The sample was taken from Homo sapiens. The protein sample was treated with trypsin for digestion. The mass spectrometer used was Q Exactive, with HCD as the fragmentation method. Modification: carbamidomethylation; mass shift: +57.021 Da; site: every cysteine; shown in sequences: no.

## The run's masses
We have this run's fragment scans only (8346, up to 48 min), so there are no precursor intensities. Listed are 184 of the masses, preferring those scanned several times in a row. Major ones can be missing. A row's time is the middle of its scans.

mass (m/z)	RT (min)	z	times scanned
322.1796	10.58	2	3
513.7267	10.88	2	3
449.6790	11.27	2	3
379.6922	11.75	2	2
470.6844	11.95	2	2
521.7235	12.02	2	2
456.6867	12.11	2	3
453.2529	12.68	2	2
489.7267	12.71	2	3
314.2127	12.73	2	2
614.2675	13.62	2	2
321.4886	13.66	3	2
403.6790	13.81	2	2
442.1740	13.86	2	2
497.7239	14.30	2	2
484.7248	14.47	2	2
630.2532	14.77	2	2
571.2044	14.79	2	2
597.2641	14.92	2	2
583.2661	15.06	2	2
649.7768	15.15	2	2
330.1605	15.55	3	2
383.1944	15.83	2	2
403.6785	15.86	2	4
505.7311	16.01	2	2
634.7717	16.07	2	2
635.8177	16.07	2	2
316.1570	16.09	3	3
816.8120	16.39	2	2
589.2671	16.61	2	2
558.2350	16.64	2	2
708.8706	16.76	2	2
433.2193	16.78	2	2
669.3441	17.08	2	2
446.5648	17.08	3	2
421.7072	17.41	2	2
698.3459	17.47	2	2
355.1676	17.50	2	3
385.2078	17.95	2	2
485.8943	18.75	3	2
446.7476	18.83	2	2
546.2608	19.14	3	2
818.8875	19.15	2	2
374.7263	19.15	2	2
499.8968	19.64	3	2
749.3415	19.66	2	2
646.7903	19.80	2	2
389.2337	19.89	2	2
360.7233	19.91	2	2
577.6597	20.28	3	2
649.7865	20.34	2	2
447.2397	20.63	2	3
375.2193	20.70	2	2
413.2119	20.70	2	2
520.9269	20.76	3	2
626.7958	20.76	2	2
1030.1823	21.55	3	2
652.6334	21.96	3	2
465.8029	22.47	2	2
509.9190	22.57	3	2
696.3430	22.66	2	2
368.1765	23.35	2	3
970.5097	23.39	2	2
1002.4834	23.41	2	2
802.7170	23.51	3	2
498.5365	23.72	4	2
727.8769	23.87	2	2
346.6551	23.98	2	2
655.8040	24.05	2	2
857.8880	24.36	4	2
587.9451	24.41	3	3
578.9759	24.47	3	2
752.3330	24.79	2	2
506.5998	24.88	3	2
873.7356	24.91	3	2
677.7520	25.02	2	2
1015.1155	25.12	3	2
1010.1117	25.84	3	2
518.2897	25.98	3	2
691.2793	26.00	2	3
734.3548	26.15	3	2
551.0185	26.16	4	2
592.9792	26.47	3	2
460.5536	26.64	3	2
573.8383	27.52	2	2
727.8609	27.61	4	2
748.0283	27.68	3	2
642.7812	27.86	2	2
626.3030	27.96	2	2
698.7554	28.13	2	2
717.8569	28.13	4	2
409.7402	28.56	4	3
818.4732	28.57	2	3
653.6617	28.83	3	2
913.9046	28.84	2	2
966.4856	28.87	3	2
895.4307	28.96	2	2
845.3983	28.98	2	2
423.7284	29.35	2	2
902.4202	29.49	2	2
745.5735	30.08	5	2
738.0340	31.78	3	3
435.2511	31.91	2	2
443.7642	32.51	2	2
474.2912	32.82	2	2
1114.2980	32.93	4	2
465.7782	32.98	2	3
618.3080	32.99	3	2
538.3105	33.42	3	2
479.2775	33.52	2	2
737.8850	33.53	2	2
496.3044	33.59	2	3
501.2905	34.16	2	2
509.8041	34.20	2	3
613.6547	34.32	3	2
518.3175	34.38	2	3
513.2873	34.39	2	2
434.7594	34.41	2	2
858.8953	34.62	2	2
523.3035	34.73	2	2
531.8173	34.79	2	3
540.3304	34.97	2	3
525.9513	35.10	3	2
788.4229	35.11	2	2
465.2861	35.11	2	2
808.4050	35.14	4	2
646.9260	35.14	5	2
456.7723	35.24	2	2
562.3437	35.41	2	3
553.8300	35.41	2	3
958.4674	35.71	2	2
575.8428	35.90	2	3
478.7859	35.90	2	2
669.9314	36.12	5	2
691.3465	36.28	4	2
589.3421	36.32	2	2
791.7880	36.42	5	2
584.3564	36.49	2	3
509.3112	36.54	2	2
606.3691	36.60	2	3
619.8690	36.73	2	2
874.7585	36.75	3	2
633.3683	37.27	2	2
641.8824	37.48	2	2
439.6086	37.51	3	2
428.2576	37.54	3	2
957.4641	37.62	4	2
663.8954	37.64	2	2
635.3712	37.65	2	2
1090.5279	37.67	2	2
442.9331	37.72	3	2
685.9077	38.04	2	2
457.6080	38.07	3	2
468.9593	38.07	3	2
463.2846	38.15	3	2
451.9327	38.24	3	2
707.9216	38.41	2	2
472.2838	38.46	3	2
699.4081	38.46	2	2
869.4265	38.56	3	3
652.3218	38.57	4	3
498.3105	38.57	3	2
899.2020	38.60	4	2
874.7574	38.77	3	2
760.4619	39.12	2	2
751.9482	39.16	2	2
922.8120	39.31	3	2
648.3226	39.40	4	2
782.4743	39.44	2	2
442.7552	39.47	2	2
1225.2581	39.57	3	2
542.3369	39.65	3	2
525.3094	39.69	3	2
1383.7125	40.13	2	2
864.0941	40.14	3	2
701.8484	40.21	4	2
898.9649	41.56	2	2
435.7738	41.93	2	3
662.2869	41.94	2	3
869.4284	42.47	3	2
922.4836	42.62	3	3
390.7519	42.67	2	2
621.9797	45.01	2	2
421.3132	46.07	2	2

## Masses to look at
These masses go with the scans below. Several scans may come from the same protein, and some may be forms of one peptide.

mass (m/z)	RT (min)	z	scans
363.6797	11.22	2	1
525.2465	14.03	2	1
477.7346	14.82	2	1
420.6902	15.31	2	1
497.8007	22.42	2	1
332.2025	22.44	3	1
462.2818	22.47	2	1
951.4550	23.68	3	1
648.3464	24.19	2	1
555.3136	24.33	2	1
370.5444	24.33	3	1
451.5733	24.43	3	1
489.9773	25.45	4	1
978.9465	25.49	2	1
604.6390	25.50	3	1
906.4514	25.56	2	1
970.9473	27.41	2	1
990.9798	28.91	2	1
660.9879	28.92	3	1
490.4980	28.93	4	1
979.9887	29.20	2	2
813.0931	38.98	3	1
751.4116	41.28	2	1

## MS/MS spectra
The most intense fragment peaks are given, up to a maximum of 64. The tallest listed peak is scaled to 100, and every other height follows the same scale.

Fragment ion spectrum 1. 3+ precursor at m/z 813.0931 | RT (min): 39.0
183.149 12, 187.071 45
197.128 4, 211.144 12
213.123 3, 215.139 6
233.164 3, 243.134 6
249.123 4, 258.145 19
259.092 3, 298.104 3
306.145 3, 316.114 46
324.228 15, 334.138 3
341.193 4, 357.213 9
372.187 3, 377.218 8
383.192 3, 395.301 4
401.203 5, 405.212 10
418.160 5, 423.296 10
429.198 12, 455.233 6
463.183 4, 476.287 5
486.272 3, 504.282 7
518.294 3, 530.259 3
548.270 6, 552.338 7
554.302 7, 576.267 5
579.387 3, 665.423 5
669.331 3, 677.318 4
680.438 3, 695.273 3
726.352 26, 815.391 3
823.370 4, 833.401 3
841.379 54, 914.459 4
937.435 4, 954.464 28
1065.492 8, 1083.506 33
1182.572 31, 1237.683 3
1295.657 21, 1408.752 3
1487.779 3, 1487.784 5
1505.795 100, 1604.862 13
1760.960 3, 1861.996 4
Matched peaks: 1505.795 is y14, 841.379 is y8, 316.114 is b3, 187.071 is b2, 1083.506 is y10, 1182.572 is y11, 954.464 is y9, 726.352 is y7, 1295.657 is y12, 258.145 is internal TGV, 324.228 is internal PIL, 1604.862 is y15, 211.144 is internal PI, 429.198 is b4, 183.149 is internal PI-CO, 423.296 is internal VPIL, 405.212 is internal FTGV, 357.213 is internal TGVV, 1065.492 is y10-H2O, 552.338 is internal PILVE, 554.302 is y5, 455.233 is y4, 548.270 is a5, 215.139 is internal EL-CO, 243.134 is internal EL, 401.203 is a4, 665.423 is internal PILVEL, 1487.784 is y14-H2O, 576.267 is b5, 1861.996 is y18, 197.128 is internal VP, 823.370 is y8-H2O, 677.318 is b6, 914.459 is b9-H2O, 937.435 is y9-NH3, 249.123 is internal FT, 341.193 is y3, 1408.752 is y13, 669.331 is y6, 833.401 is b8, 259.092 is internal EE, 815.391 is b8-H2O, 298.104 is b3-H2O, 1237.683 is b12-H2O, 306.145 is internal FTG, 1760.960 is y17
Best match: GEELFTGVVPILVELDGDVNGHK, 99%
From: Green fluorescent protein (GFP, P42212, Aequorea victoria)

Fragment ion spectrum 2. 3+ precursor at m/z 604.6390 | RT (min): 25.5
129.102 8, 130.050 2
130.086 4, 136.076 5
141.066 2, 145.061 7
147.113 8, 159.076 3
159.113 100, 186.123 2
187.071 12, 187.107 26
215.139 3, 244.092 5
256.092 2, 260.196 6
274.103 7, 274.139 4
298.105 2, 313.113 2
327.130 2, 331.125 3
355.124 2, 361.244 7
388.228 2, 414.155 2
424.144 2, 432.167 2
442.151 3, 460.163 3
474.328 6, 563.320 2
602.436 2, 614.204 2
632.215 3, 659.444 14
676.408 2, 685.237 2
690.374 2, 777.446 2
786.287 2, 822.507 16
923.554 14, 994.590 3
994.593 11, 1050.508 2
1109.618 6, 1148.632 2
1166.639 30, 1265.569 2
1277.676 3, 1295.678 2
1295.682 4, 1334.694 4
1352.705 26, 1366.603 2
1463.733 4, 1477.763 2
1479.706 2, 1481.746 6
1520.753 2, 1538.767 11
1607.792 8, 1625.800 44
Matched peaks: 159.113 is a2, 1625.800 is y16, 1166.639 is y11, 1352.705 is y13, 187.107 is b2, 822.507 is y7, 659.444 is y6, 923.554 is y8, 187.071 is internal GE, 994.593 is y9, 1538.767 is y15, 147.113 is y1, 129.102 is y1-H2O, 1607.792 is y16-H2O, 361.244 is y3, 145.061 is internal SG, 274.103 is internal SGE, 1109.618 is y10, 474.328 is y4, 1481.746 is y14, 260.196 is y2, 244.092 is internal GEG, 136.076 is imm Y, 130.086 is y1-NH3, 1463.733 is y14-H2O, 1334.694 is y13-H2O, 274.139 is b3, 1295.682 is y12, 331.125 is internal SGEG, 159.076 is internal GE-CO, 215.139 is internal LT, 1277.676 is y12-H2O, 256.092 is internal SGE-H2O, 1520.753 is y15-H2O, 1148.632 is y11-H2O, 186.123 is internal GK
Best match: SVSGEGEGDATYGKLTLK, 99%
From: Green fluorescent protein (GFP, P42212, Aequorea victoria)

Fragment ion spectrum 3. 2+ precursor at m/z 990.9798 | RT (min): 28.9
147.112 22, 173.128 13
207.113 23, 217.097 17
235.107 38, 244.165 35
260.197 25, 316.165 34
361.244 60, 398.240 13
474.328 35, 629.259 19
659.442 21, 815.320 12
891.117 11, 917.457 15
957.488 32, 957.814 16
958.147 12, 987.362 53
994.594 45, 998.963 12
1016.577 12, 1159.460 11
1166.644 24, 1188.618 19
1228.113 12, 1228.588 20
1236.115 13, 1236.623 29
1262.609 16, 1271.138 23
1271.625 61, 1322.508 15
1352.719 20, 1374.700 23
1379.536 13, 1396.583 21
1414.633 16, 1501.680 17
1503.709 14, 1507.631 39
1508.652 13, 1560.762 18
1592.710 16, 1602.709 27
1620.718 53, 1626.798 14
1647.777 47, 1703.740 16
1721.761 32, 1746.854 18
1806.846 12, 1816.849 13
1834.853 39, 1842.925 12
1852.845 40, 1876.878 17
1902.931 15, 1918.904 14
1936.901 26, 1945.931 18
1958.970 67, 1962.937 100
Compared with scan 2, this peptide measures about 169.05 Da heavier. The peaks in common include that scan's y1, y2, y3, y4, y6, y9, y11 and y13.
Matched peaks: 361.244 is y3, 987.362 is b10, 1620.718 is b16, 1647.777 is y16, 994.594 is y9, 1834.853 is b18, 1507.631 is b15, 235.107 is b2, 474.328 is y4, 316.165 is b3-H2O, 1721.761 is b17, 1602.709 is b16-H2O, 260.197 is y2, 1166.644 is y11, 207.113 is a2, 147.112 is y1, 659.442 is y6, 1352.719 is y13, 629.259 is b6, 1560.762 is y15, 1746.854 is y17, 217.097 is b2-H2O, 1703.740 is b17-H2O, 1322.508 is b13, 917.457 is y18^2, 1379.536 is b14, 1816.849 is b18-H2O, 1806.846 is a18, 815.320 is b8, 1159.460 is b12
Best match: FSVSGEGEGDATYGKLTLK + a sodium ion in place of a proton (+21.982 Da) (site open), 90%
From: Green fluorescent protein (GFP, P42212, Aequorea victoria)

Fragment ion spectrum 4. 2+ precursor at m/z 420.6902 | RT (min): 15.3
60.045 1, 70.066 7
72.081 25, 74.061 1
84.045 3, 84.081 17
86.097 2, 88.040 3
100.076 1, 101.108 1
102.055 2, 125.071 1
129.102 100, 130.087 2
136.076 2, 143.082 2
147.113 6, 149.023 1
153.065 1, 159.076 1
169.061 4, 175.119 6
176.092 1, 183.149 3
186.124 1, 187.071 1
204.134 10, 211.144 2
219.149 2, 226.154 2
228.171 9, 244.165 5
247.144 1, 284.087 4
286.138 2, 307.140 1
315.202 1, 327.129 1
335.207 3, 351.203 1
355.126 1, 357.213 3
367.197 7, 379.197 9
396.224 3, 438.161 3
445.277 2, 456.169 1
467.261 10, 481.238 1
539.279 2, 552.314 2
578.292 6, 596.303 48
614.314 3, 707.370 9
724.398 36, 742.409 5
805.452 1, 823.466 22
Matched peaks: 129.102 is y1-H2O, 84.081 is imm K-NH3, 204.134 is y2, 367.197 is y3, 147.113 is y1, 284.087 is b3-H2O, 169.061 is b2-H2O, 84.045 is imm E-H2O, 88.040 is imm D, 102.055 is a1, 130.087 is y1-NH3, 539.279 is y5, 136.076 is imm Y, 186.124 is y2-H2O, 159.076 is a2, 456.169 is b5-H2O, 101.108 is imm K, 187.071 is b2, 74.061 is imm T, 355.126 is b4-H2O
Best match: EGDATYGK, 85%; or something else, 15%
From: Green fluorescent protein (GFP, P42212, Aequorea victoria)

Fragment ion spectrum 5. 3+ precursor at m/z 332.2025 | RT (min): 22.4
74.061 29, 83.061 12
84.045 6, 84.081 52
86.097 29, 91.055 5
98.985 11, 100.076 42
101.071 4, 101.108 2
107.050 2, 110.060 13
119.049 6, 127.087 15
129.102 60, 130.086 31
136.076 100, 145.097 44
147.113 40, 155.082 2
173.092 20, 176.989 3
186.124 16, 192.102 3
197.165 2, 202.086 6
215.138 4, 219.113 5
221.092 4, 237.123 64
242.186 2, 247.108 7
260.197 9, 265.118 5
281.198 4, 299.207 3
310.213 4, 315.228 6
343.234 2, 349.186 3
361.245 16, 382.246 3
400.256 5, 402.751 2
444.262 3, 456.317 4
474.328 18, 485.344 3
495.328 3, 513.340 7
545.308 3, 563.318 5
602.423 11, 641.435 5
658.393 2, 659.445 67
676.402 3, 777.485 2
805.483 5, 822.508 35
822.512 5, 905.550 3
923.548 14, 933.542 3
Relative to scan 2, the neutral mass is about 817.31 Da lighter. Shared peaks include that scan's y1, y2, y3, y4, y6, y7 and y8.
Matched peaks: 136.076 is imm Y, 659.445 is y6, 237.123 is internal TY-CO, 129.102 is y1-H2O, 84.081 is imm K-NH3, 145.097 is a2, 147.113 is y1, 822.508 is y7, 130.086 is y1-NH3, 74.061 is y1^2, 86.097 is imm L/I, 173.092 is b2, 474.328 is y4, 361.245 is y3, 186.124 is internal GK, 923.548 is y8, 602.423 is y5, 260.197 is y2, 247.108 is internal TY-H2O, 400.256 is internal GKLT, 265.118 is internal TY, 641.435 is y6-H2O, 805.483 is y7-NH3, 456.317 is y4-H2O, 221.092 is internal YG, 215.138 is internal LT, 349.186 is internal YGK, 299.207 is internal GKL, 905.550 is y8-H2O, 155.082 is b2-H2O, 343.234 is y3-H2O, 402.751 is y7-H2O^2, 242.186 is y2-H2O, 101.108 is imm K
Best match: ATYGKLTLK, 99%
From: Green fluorescent protein (GFP, P42212, Aequorea victoria)

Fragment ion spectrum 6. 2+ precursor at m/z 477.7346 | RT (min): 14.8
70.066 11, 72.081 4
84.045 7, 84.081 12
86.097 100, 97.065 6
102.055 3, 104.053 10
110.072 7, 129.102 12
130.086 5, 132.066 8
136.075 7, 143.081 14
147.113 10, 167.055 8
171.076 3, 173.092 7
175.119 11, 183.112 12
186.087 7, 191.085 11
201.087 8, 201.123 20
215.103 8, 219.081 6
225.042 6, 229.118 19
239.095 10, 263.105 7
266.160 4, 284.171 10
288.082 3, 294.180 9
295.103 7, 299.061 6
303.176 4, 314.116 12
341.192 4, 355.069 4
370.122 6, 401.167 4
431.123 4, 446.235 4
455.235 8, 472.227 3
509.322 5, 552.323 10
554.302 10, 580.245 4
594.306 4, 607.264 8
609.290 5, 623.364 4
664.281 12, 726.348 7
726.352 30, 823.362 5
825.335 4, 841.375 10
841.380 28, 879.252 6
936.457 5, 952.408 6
Compared with scan 1, the neutral mass is about 1482.80 Da lighter. Recurring here: that scan's y3, y4, y5, y7 and y8.
Matched peaks: 86.097 is imm L/I, 726.352 is y7, 841.380 is y8, 201.123 is a2, 229.118 is b2, 84.081 is imm K-NH3, 129.102 is y1-H2O, 554.302 is y5, 284.171 is y2, 147.113 is y1, 455.235 is y4, 215.103 is internal DV, 110.072 is imm H, 130.086 is y1-NH3, 823.362 is y8-H2O, 341.192 is y3, 72.081 is imm V, 266.160 is y2-H2O, 401.167 is b4, 288.082 is internal DGD
Best match: LDGDVNGHK, 99%
From: Green fluorescent protein (GFP, P42212, Aequorea victoria)

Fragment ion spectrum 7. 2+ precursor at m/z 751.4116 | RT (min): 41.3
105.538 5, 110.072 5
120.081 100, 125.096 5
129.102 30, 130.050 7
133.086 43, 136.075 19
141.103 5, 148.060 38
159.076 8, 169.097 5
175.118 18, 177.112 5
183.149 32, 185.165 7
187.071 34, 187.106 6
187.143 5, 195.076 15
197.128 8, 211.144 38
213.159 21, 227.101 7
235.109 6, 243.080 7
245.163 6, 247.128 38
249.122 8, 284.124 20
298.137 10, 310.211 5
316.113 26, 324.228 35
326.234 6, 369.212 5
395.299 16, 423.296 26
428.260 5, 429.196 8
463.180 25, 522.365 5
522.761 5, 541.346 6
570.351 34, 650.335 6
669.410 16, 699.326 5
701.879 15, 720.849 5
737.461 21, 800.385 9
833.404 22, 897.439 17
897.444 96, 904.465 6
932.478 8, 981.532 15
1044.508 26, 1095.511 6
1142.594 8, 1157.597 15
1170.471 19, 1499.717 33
Compared with scan 1, this peptide measures about 935.45 Da lighter. The peaks in common include scan 1's b2, b3, b4 and b8. Moved by the same mass: scan 1's y10 to 148.060 (y1 here), y11 to 247.128 (y2 here), y14 to 570.351 (y5 here), y15 to 669.410 (y6 here).
Matched peaks: 120.081 is imm F, 148.060 is y1, 247.128 is y2, 324.228 is internal PIL, 570.351 is y5, 187.071 is b2, 316.113 is b3, 423.296 is internal VPIL, 833.404 is b8, 669.410 is y6, 1142.594 is b11, 932.478 is b9, 159.076 is a2, 429.196 is b4, 130.050 is y1-H2O, 310.211 is internal VPI
Best match: GEELFTGVVPILVE, 99%
From: Green fluorescent protein (GFP, P42212, Aequorea victoria)

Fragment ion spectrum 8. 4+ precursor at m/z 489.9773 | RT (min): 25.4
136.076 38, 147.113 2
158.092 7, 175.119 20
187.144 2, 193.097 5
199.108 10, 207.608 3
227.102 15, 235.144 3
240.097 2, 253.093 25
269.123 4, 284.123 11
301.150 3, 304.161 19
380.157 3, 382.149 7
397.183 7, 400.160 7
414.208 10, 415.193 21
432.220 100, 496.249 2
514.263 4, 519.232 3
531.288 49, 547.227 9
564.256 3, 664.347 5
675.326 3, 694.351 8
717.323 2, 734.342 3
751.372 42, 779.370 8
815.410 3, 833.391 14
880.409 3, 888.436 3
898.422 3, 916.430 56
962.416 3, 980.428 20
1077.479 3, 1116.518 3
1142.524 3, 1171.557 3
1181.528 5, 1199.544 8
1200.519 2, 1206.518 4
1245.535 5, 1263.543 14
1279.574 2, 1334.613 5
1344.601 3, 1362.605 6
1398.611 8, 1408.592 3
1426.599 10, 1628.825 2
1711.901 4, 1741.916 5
Matched peaks: 432.220 is y3, 916.430 is b8-CH4SO, 531.288 is y4, 751.372 is y6, 136.076 is imm Y, 253.093 is b2, 415.193 is y3-NH3, 980.428 is b8, 175.119 is y1, 304.161 is y2, 227.102 is internal PE, 833.391 is b7, 1263.543 is b11, 284.123 is internal PEG, 414.208 is y3-H2O, 199.108 is internal PE-CO, 1426.599 is b12, 547.227 is b4, 1398.611 is a12, 694.351 is y5, 1199.544 is b11-CH4SO, 779.370 is y13^2, 158.092 is y1-NH3, 400.160 is b3, 382.149 is b3-H2O, 1362.605 is b12-CH4SO, 1245.535 is b11-H2O, 1206.518 is b10, 514.263 is y4-NH3, 519.232 is a4, 1077.479 is b9, 734.342 is y6-NH3, 1408.592 is b12-H2O, 880.409 is y7, 207.608 is y3-H2O^2, 962.416 is b8-H2O, 675.326 is b5, 1142.524 is b10-CH4SO
Best match: HDFFKSAM(+15.99)PEGYVQER, 99%
From: Green fluorescent protein (GFP, P42212, Aequorea victoria)

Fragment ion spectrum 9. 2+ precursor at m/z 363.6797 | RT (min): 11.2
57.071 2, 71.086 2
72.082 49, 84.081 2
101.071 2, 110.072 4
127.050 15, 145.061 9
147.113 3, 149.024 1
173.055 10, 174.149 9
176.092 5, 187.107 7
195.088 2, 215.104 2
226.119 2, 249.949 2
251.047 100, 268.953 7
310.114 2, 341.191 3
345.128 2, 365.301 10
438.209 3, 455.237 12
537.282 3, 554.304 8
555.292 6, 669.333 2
Relative to scan 6, this peptide measures about 228.11 Da lighter. The peaks in common include that scan's y1, y3, y4 and y5. Shifted by that mass: scan 6's b4 to 173.055 (b2 here).
Matched peaks: 72.082 is imm V, 455.237 is y4, 173.055 is b2, 145.061 is a2, 554.304 is y5, 110.072 is imm H, 147.113 is y1, 341.191 is y3, 537.282 is y5-NH3, 438.209 is y4-NH3, 669.333 is y6, 84.081 is imm K-NH3
Best match: GDVNGHK, 99%
From: Green fluorescent protein (GFP, P42212, Aequorea victoria)

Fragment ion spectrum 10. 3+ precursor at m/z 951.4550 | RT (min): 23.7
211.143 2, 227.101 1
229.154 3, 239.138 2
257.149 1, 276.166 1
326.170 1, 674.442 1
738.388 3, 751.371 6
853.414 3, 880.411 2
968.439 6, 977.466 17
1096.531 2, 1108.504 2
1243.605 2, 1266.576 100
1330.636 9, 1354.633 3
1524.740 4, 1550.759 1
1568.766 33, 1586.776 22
Matched peaks: 968.439 is y8, 738.388 is y6, 853.414 is y7, 1096.531 is y9, 1243.605 is y10, 276.166 is y2
Best match: SAMPEGYVQERTIFFKDDGNYKTR, 90%
From: Green fluorescent protein (GFP, P42212, Aequorea victoria)

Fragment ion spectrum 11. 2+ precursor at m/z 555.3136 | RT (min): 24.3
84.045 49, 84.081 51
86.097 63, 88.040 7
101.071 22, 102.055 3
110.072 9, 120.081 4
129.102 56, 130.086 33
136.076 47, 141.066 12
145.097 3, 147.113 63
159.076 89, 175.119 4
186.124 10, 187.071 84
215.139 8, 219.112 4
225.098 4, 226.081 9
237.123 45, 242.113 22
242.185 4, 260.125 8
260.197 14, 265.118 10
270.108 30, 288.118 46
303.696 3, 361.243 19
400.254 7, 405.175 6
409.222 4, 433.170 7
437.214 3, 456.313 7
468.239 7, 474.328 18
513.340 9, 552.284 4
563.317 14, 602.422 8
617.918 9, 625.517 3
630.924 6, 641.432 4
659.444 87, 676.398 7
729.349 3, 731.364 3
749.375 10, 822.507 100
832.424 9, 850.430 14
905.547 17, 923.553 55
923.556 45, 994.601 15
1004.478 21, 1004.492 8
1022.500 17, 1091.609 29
Relative to scan 5, the neutral mass is about 115.03 Da heavier. The peaks in common include that scan's y1, y2, y3, y4, y5, y6, y7 and y8. Shifted by that mass: that scan's b2 to 288.118 (b3 here).
Matched peaks: 822.507 is y7, 159.076 is a2, 659.444 is y6, 187.071 is b2, 147.113 is y1, 86.097 is imm L/I, 129.102 is y1-H2O, 84.081 is imm K-NH3, 136.076 is imm Y, 288.118 is b3, 237.123 is internal TY-CO, 923.556 is y8, 130.086 is y1-NH3, 270.108 is b3-H2O, 361.243 is y3, 474.328 is y4, 905.547 is y8-H2O, 994.601 is y9, 850.430 is b8, 260.197 is y2, 186.124 is internal GK, 265.118 is internal TY, 749.375 is b7, 832.424 is b8-H2O, 602.422 is y5, 215.139 is internal LT, 260.125 is a3, 88.040 is a1, 456.313 is y4-H2O, 400.254 is internal GKLT, 433.170 is b4-H2O, 641.432 is y6-H2O, 242.185 is y2-H2O, 731.364 is b7-H2O
Best match: DATYGKLTLK, 99%
From: Green fluorescent protein (GFP, P42212, Aequorea victoria)

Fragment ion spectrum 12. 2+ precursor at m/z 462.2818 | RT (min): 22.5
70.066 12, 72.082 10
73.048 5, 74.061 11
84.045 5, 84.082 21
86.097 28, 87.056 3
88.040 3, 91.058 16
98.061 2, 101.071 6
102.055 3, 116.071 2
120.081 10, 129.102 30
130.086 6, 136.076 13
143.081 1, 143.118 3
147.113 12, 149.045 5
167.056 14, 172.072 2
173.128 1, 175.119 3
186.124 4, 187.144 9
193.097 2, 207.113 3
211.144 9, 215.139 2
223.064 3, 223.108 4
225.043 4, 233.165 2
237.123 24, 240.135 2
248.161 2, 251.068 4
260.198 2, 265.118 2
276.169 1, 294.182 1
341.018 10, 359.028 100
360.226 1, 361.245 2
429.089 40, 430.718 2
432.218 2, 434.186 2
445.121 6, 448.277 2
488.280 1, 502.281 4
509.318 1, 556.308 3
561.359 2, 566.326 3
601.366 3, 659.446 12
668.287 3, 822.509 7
Against scan 5, this peptide measures about 71.04 Da lighter. Recurring here: that scan's y1, y2, y3, y6 and y7.
Matched peaks: 129.102 is y1-H2O, 86.097 is imm L/I, 237.123 is a2, 84.082 is imm K-NH3, 136.076 is imm Y, 659.446 is y6, 147.113 is y1, 74.061 is a1, 822.509 is y7, 130.086 is y1-NH3, 265.118 is b2, 361.245 is y3, 260.198 is y2
Best match: TYGKLTLK, 70%; or something else, 30%
From: Green fluorescent protein (GFP, P42212, Aequorea victoria), if the peptide is right

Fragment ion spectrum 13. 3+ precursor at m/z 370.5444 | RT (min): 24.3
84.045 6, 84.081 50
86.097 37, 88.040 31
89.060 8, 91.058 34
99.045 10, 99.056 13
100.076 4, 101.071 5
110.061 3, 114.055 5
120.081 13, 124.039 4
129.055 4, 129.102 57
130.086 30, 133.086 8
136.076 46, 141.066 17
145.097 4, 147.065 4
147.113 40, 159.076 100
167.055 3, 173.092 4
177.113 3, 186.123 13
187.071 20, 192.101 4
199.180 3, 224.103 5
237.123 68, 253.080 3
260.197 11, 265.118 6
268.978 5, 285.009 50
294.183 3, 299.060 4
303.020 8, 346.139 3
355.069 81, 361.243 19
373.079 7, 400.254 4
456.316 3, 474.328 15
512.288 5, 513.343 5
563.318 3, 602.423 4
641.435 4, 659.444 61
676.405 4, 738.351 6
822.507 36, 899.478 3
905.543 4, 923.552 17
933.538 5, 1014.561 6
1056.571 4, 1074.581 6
Same neutral mass as scan 11, at another charge and at about the same time. Recurring here: scan 11's y1, y2, y3, y4, y5, y6, y7 and y8.
Matched peaks: 159.076 is a2, 237.123 is internal TY-CO, 659.444 is y6, 129.102 is y1-H2O, 84.081 is imm K-NH3, 136.076 is imm Y, 147.113 is y1, 86.097 is imm L/I, 822.507 is y7, 88.040 is a1, 130.086 is y1-NH3, 187.071 is b2, 361.243 is y3, 923.552 is y8, 474.328 is y4, 186.123 is internal GK, 260.197 is y2, 265.118 is internal TY, 173.092 is internal AT, 145.097 is internal AT-CO, 602.423 is y5, 641.435 is y6-H2O, 905.543 is y8-H2O, 400.254 is internal GKLT, 456.316 is y4-H2O
Best match: DATYGKLTLK, 99%
From: Green fluorescent protein (GFP, P42212, Aequorea victoria)

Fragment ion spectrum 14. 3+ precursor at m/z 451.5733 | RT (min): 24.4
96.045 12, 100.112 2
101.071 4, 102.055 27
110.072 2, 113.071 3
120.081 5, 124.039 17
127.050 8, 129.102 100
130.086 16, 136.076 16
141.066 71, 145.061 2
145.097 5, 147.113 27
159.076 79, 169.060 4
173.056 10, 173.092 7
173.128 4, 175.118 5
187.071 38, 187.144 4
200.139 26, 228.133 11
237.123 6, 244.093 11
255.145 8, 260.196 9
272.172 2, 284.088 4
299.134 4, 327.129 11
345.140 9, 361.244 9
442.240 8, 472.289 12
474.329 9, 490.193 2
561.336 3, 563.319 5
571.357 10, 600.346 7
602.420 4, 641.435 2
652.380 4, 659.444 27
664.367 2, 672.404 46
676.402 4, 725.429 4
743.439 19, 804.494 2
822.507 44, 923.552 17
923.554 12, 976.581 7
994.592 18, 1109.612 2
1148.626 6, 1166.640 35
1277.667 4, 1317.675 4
Compared with scan 11, the neutral mass is about 243.09 Da heavier. The peaks in common include that scan's y2, y3, y4, y5, y6, y7, y8 and y9.
Matched peaks: 129.102 is y1-H2O, 159.076 is a2, 822.507 is y7, 187.071 is b2, 1166.640 is y11, 659.444 is y6, 102.055 is imm E, 147.113 is y1, 994.592 is y9, 136.076 is imm Y, 130.086 is y1-NH3, 923.554 is y8, 244.093 is b3, 173.056 is internal GD, 260.196 is y2, 345.140 is internal GDAT, 474.329 is y4, 361.244 is y3, 173.092 is internal AT, 976.581 is y9-H2O, 1148.626 is y11-H2O, 145.097 is internal AT-CO, 602.420 is y5, 169.060 is b2-H2O, 1277.667 is y12-H2O, 1109.612 is y10, 145.061 is internal GD-CO, 641.435 is y6-H2O, 804.494 is y7-H2O
Best match: GEGDATYGKLTLK, 99%
From: Green fluorescent protein (GFP, P42212, Aequorea victoria)

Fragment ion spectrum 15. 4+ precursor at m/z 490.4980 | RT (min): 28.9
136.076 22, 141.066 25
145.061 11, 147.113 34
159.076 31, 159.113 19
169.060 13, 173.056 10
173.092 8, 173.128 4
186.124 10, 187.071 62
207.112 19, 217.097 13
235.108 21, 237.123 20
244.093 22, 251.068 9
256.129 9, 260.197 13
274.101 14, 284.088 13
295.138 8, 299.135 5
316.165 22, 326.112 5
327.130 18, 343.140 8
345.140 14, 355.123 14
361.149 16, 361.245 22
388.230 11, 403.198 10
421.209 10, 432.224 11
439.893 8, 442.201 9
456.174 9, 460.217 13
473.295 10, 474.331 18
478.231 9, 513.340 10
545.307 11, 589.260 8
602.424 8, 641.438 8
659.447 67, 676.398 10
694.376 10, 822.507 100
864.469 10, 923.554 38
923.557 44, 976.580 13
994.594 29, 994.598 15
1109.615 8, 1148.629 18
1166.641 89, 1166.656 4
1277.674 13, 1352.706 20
Relative to scan 3, this peptide measures about 21.98 Da lighter. The peaks in common include that scan's y1, y2, y3, y4, y6, y9, y11 and y13.
Matched peaks: 822.507 is y7, 1166.641 is y11, 659.447 is y6, 187.071 is internal GE, 923.557 is y8, 147.113 is y1, 159.076 is internal GE-CO, 994.594 is y9, 361.245 is y3, 136.076 is imm Y, 316.165 is b3-H2O, 244.093 is internal GEG, 235.108 is b2, 1352.706 is y13, 207.112 is a2, 1148.629 is y11-H2O, 474.331 is y4, 274.101 is internal SGE, 345.140 is internal GDAT, 1277.674 is y12-H2O, 976.580 is y9-H2O, 460.217 is b5-H2O, 169.060 is internal GE-H2O, 260.197 is y2, 217.097 is b2-H2O, 145.061 is internal SG, 173.056 is internal GD, 421.209 is b4, 186.124 is internal GK, 403.198 is b4-H2O, 478.231 is b5, 173.092 is internal AT, 1109.615 is y10, 589.260 is b6-H2O, 602.424 is y5, 641.438 is y6-H2O
Best match: FSVSGEGEGDATYGKLTLK, 99%
From: Green fluorescent protein (GFP, P42212, Aequorea victoria)

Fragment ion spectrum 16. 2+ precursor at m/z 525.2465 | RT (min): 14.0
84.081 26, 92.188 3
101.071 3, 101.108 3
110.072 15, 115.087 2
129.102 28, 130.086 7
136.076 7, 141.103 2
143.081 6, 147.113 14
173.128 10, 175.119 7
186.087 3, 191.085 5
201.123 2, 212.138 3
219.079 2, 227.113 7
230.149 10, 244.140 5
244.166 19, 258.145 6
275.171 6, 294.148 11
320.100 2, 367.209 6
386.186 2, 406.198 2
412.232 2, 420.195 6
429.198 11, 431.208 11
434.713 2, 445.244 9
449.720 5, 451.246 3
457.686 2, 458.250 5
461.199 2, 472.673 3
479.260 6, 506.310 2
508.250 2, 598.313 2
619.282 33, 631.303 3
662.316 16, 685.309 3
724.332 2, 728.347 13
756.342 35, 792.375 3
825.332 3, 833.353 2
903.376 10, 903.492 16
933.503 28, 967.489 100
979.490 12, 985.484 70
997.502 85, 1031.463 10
Matched peaks: 756.342 is b6, 619.282 is b5, 129.102 is y1-H2O, 84.081 is imm K-NH3, 110.072 is imm H, 147.113 is y1, 728.347 is a6, 431.208 is y3, 294.148 is y2, 903.376 is b7, 230.149 is y2-CH4SO, 136.076 is imm Y, 227.113 is b2-NH3, 130.086 is y1-NH3, 367.209 is y3-CH4SO, 244.140 is b2, 101.108 is imm K
Best match: SRYPDHM(+15.99)K, 98%
From: Green fluorescent protein (GFP, P42212, Aequorea victoria)

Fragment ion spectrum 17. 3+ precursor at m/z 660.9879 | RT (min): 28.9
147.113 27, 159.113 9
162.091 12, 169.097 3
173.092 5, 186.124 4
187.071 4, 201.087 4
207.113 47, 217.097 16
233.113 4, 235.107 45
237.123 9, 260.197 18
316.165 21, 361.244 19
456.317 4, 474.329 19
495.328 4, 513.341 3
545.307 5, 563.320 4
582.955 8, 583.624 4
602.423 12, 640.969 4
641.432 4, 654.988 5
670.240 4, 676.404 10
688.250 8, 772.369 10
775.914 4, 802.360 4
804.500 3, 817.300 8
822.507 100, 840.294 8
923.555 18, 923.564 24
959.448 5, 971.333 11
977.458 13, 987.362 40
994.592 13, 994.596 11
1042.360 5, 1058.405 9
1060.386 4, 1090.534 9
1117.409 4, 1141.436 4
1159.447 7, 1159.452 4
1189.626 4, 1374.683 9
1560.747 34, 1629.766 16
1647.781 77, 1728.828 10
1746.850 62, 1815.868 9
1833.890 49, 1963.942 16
Same neutral mass as scan 3, in a different charge state and at about the same time. A modification may sit on another residue here, which would move the fragments between the two sites. Recurring here: scan 3's y1, y2, y3, y4, y9, y15, y16 and y17.
Matched peaks: 822.507 is y7, 1647.781 is y16, 1746.850 is y17, 1833.890 is y18, 207.113 is a2, 235.107 is b2, 987.362 is b10, 1560.747 is y15, 147.113 is y1, 316.165 is b3-H2O, 474.329 is y4, 361.244 is y3, 923.555 is y8, 260.197 is y2, 1629.766 is y16-H2O, 217.097 is b2-H2O, 994.592 is y9, 602.423 is y5, 772.369 is y15-NH3^2, 1728.828 is y17-H2O, 1374.683 is y13, 1815.868 is y18-H2O, 1058.405 is b11, 582.955 is y17^3, 173.092 is internal AT, 654.988 is p-H2O^3, 186.124 is internal GK, 1159.452 is b12, 187.071 is internal GE, 641.432 is y6-H2O, 456.317 is y4-H2O, 1141.436 is b12-H2O, 804.500 is y7-H2O
Best match: FSVSGEGEGDATYGKLTLK plus a sodium ion in place of a proton (+21.982 Da), site not determined, 90%
From: Green fluorescent protein (GFP, P42212, Aequorea victoria)

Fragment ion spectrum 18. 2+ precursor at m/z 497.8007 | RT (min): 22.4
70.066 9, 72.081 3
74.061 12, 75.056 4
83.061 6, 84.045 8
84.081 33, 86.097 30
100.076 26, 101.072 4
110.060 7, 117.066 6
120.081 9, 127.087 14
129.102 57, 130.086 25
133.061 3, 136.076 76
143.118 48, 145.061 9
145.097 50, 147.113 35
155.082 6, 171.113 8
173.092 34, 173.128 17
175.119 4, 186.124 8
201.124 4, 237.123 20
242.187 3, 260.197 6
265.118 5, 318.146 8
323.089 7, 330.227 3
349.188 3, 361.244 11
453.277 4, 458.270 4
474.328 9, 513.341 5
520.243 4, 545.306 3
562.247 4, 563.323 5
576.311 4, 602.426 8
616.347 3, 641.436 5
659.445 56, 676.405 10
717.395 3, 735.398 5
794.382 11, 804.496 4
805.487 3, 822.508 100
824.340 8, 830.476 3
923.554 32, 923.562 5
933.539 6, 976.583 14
The same neutral mass as scan 5, at another charge and at about the same time. Shared peaks include scan 5's y1, y2, y3, y4, y5, y6, y7 and y8.
Matched peaks: 822.508 is y7, 136.076 is imm Y, 129.102 is y1-H2O, 659.445 is y6, 145.097 is a2, 147.113 is y1, 173.092 is b2, 84.081 is imm K-NH3, 923.554 is y8, 86.097 is imm L/I, 130.086 is y1-NH3, 237.123 is internal TY-CO, 74.061 is imm T, 361.244 is y3, 474.328 is y4, 602.426 is y5, 186.124 is internal GK, 318.146 is b3-H2O, 260.197 is y2, 155.082 is b2-H2O, 735.398 is b7, 641.436 is y6-H2O, 265.118 is internal TY, 453.277 is y8-H2O^2, 804.496 is y7-H2O, 349.188 is internal YGK, 830.476 is b8-H2O, 330.227 is y6^2, 717.395 is b7-H2O, 242.187 is y2-H2O, 805.487 is y7-NH3, 616.347 is b6-H2O
Best match: ATYGKLTLK, 99%
From: Green fluorescent protein (GFP, P42212, Aequorea victoria)

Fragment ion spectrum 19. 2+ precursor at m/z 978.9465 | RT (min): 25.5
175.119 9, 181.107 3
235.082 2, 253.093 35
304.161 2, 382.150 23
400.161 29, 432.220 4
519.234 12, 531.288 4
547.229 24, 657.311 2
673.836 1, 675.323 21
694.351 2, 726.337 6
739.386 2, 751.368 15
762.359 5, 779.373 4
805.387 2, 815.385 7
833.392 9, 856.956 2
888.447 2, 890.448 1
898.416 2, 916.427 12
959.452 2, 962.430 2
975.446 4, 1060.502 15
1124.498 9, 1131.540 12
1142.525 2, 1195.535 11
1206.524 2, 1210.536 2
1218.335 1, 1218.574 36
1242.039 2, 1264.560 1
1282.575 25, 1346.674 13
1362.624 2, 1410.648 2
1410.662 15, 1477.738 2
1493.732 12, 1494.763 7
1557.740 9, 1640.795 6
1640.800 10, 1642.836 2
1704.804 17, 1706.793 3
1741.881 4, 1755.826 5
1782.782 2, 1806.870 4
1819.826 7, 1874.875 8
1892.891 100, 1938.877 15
Same neutral mass as scan 8, in a different charge state and at about the same time. The peaks in common include scan 8's b10, y1, y2, y3, y4, y5, y6 and y13^2.
Matched peaks: 1218.574 is y11-CH4SO, 253.093 is b2, 400.161 is b3, 1282.575 is y11, 547.229 is b4, 382.150 is b3-H2O, 675.323 is b5, 1704.804 is y14, 751.368 is y6, 1410.662 is y12, 1060.502 is y9-CH4SO, 1346.674 is y12-CH4SO, 1131.540 is y10-CH4SO, 916.427 is b8-CH4SO, 519.234 is a4, 1493.732 is y13-CH4SO, 1195.535 is y10, 1640.800 is y14-CH4SO, 1557.740 is y13, 1124.498 is y9, 175.119 is y1, 833.392 is b7, 815.385 is b7-H2O, 1819.826 is y15, 762.359 is b6, 1755.826 is y15-CH4SO, 531.288 is y4, 432.220 is y3, 779.373 is y13^2, 962.430 is b8-H2O, 1782.782 is b15, 657.311 is b5-H2O, 1206.524 is b10, 304.161 is y2, 959.452 is y8-H2O, 235.082 is b2-H2O, 1142.525 is b10-CH4SO, 694.351 is y5, 1264.560 is y11-H2O
Best match: HDFFKSAM(+15.99)PEGYVQER, 99%
From: Green fluorescent protein (GFP, P42212, Aequorea victoria)

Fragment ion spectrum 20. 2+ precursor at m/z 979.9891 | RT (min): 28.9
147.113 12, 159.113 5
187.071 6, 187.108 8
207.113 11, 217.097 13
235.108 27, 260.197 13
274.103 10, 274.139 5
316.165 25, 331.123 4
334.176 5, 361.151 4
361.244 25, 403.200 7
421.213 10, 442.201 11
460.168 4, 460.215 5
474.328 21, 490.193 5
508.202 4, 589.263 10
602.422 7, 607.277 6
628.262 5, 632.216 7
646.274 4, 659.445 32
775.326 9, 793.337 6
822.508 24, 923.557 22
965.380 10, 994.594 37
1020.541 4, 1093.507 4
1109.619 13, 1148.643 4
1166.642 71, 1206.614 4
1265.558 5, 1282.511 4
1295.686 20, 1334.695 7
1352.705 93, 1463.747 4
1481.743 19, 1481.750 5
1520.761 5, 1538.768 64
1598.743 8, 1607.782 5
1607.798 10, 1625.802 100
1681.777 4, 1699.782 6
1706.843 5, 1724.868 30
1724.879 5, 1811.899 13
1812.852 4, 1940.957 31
Same neutral mass as scan 15, at another charge and at about the same time. The peaks in common include scan 15's y5, y6, y7, y8, y9, y10, y11 and y13.
Matched peaks: 1625.802 is y16, 1352.705 is y13, 1166.642 is y11, 1538.768 is y15, 994.594 is y9, 659.445 is y6, 1724.868 is y17, 235.108 is b2, 316.165 is b3-H2O, 361.244 is y3, 822.508 is y7, 923.557 is y8, 474.328 is y4, 1295.686 is y12, 260.197 is y2, 1811.899 is y18, 217.097 is b2-H2O, 1109.619 is y10, 147.113 is y1, 207.113 is a2, 965.380 is b10, 274.103 is internal SGE, 589.263 is b6-H2O, 1607.798 is y16-H2O, 775.326 is b8-H2O, 187.108 is internal SV, 1598.743 is b16, 602.422 is y5, 1334.695 is y13-H2O, 403.200 is b4-H2O, 1699.782 is b17, 187.071 is internal GE, 607.277 is b6, 793.337 is b8, 1481.750 is y14, 334.176 is b3, 1520.761 is y15-H2O, 460.215 is b5-H2O, 159.113 is internal SV-CO, 274.139 is internal SVS, 1463.747 is y14-H2O, 1812.852 is b18, 1681.777 is b17-H2O, 1282.511 is b13-H2O, 331.123 is internal SGEG
Best match: FSVSGEGEGDATYGKLTLK, 99%
From: Green fluorescent protein (GFP, P42212, Aequorea victoria)

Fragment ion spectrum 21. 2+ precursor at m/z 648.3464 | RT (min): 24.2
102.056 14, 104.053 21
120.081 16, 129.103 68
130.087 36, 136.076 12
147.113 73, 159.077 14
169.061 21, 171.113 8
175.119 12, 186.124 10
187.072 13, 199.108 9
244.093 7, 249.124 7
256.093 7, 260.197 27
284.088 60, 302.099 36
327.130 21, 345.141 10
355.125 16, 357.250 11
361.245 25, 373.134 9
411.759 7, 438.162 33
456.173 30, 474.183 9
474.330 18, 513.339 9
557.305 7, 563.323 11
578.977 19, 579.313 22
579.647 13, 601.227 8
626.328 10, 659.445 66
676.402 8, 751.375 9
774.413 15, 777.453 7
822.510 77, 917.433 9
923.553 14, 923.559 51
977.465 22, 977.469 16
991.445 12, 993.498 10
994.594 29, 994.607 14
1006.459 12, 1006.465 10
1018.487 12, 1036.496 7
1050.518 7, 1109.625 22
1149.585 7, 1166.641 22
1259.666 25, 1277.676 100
Compared with scan 14, this peptide measures about 57.02 Da lighter. The peaks in common include that scan's y3, y4, y6, y7, y8, y9, y10 and y11. Moved by the same mass: scan 14's b3 to 187.072 (b2 here).
Matched peaks: 822.510 is y7, 147.113 is y1, 129.103 is y1-H2O, 659.445 is y6, 284.088 is b3-H2O, 923.559 is y8, 130.087 is y1-NH3, 302.099 is b3, 456.173 is b5-H2O, 994.594 is y9, 260.197 is y2, 361.245 is y3, 1109.625 is y10, 1166.641 is y11, 169.061 is b2-H2O, 474.330 is y4, 355.125 is b4-H2O, 159.077 is a2, 102.056 is a1, 187.072 is b2, 136.076 is imm Y, 1018.487 is b10-H2O, 186.124 is internal GK, 345.141 is a4, 474.183 is b5, 917.433 is b9-H2O, 373.134 is b4, 244.093 is internal GDA, 411.759 is y7^2, 1149.585 is b11, 1036.496 is b10
Best match: EGDATYGKLTLK, 99%
From: Green fluorescent protein (GFP, P42212, Aequorea victoria)

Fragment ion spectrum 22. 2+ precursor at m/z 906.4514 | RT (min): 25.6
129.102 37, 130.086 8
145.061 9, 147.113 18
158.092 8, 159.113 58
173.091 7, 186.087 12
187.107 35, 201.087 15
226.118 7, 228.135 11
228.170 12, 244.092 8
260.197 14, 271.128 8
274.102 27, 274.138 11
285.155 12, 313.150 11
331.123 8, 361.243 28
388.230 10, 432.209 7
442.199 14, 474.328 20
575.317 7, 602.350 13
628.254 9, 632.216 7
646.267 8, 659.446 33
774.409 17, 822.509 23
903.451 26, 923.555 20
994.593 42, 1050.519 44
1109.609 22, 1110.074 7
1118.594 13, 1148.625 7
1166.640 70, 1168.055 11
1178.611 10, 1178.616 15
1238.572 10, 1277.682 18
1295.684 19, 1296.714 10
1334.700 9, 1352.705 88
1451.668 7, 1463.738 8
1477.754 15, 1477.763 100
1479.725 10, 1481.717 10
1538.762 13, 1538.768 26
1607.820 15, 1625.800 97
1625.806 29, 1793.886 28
Same neutral mass as scan 2, in a different charge state and at about the same time. The peaks in common include scan 2's y8, y9, y10, y11, y12, y13, y15 and y16.
Matched peaks: 1625.800 is y16, 1352.705 is y13, 1166.640 is y11, 159.113 is a2, 994.593 is y9, 129.102 is y1-H2O, 187.107 is b2, 659.446 is y6, 361.243 is y3, 274.102 is internal SGE, 1538.768 is y15, 822.509 is y7, 1109.609 is y10, 474.328 is y4, 923.555 is y8, 1295.684 is y12, 1277.682 is y12-H2O, 147.113 is y1, 260.197 is y2, 313.150 is b4-H2O, 274.138 is b3, 628.254 is b7-H2O, 1334.700 is y13-H2O, 145.061 is internal SG, 646.267 is b7, 1463.738 is y14-H2O, 331.123 is internal SGEG, 244.092 is internal GEG, 130.086 is y1-NH3, 1451.668 is b15, 1148.625 is y11-H2O, 173.091 is internal AT
Best match: SVSGEGEGDATYGKLTLK, 99%
From: Green fluorescent protein (GFP, P42212, Aequorea victoria)

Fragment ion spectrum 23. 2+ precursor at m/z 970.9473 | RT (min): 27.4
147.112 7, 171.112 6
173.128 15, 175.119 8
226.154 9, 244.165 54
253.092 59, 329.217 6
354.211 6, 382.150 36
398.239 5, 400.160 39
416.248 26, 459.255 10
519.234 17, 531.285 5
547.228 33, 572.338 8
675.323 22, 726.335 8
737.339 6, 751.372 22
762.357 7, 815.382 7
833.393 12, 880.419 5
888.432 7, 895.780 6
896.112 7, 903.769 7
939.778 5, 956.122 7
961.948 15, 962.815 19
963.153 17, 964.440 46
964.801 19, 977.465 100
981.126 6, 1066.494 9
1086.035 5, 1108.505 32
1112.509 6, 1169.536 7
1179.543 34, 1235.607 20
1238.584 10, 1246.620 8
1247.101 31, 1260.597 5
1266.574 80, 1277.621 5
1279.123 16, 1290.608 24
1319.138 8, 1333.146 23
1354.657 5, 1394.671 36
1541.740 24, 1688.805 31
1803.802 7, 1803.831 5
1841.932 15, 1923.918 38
Compared with scan 19, this peptide measures about 16.00 Da lighter. Shared peaks include that scan's b3, b4, b5, b6, b7, y1, y4 and y6. Moved by the same mass: scan 19's y9 to 1108.505, y10 to 1179.543, y11 to 1266.574, y12 to 1394.671, y13 to 1541.740.
Matched peaks: 977.465 is y8, 1266.574 is y11, 253.092 is b2, 964.440 is b8, 400.160 is b3, 1394.671 is y12, 382.150 is b3-H2O, 1179.543 is y10, 547.228 is b4, 1108.505 is y9, 1688.805 is y14, 1541.740 is y13, 675.323 is b5, 751.372 is y6, 519.234 is a4, 961.948 is p-H2O^2, 833.393 is b7, 175.119 is y1, 762.357 is b6, 815.382 is b7-H2O, 880.419 is y7, 531.285 is y4, 1803.831 is y15
Best match: HDFFKSAMPEGYVQER, 99%
From: Green fluorescent protein (GFP, P42212, Aequorea victoria)

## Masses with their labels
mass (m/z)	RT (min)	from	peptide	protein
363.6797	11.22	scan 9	GDVNGHK	GFP
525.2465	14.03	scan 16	SRYPDHM(+15.99)K	GFP
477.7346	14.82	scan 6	LDGDVNGHK	GFP
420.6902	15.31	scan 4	EGDATYGK	GFP
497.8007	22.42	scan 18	ATYGKLTLK	GFP
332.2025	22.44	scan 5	ATYGKLTLK	GFP
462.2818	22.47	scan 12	TYGKLTLK (uncertain)	GFP, if the peptide is right
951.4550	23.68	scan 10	SAMPEGYVQERTIFFKDDGNYKTR	GFP
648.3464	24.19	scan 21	EGDATYGKLTLK	GFP
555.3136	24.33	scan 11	DATYGKLTLK	GFP
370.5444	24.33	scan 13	DATYGKLTLK	GFP
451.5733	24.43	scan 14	GEGDATYGKLTLK	GFP
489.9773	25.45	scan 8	HDFFKSAM(+15.99)PEGYVQER	GFP
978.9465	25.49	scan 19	HDFFKSAM(+15.99)PEGYVQER	GFP
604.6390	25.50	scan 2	SVSGEGEGDATYGKLTLK	GFP
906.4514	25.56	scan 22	SVSGEGEGDATYGKLTLK	GFP
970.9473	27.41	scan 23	HDFFKSAMPEGYVQER	GFP
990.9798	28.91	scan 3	FSVSGEGEGDATYGKLTLK and a sodium ion in place of a proton (+21.982 Da), position not fixed by the fragments	GFP
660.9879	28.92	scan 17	FSVSGEGEGDATYGKLTLK with a sodium ion in place of a proton (+21.982 Da); the site is not settled	GFP
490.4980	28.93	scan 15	FSVSGEGEGDATYGKLTLK	GFP
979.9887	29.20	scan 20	FSVSGEGEGDATYGKLTLK	GFP
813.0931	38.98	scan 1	GEELFTGVVPILVELDGDVNGHK	GFP
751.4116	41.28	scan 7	GEELFTGVVPILVE	GFP

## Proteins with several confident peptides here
- Scans 1, 2, 3, 4, 5, 6, 7, 8, 9, 10, 11, 13, 14, 15, 16, 17, 18, 19, 20, 21, 22 and 23: 14 peptides of Green fluorescent protein (GFP, P42212, Aequorea victoria). These scans cover residues 4-45, 72-79 and 81-109 of its 238 residues. Scan 12 may belong here too.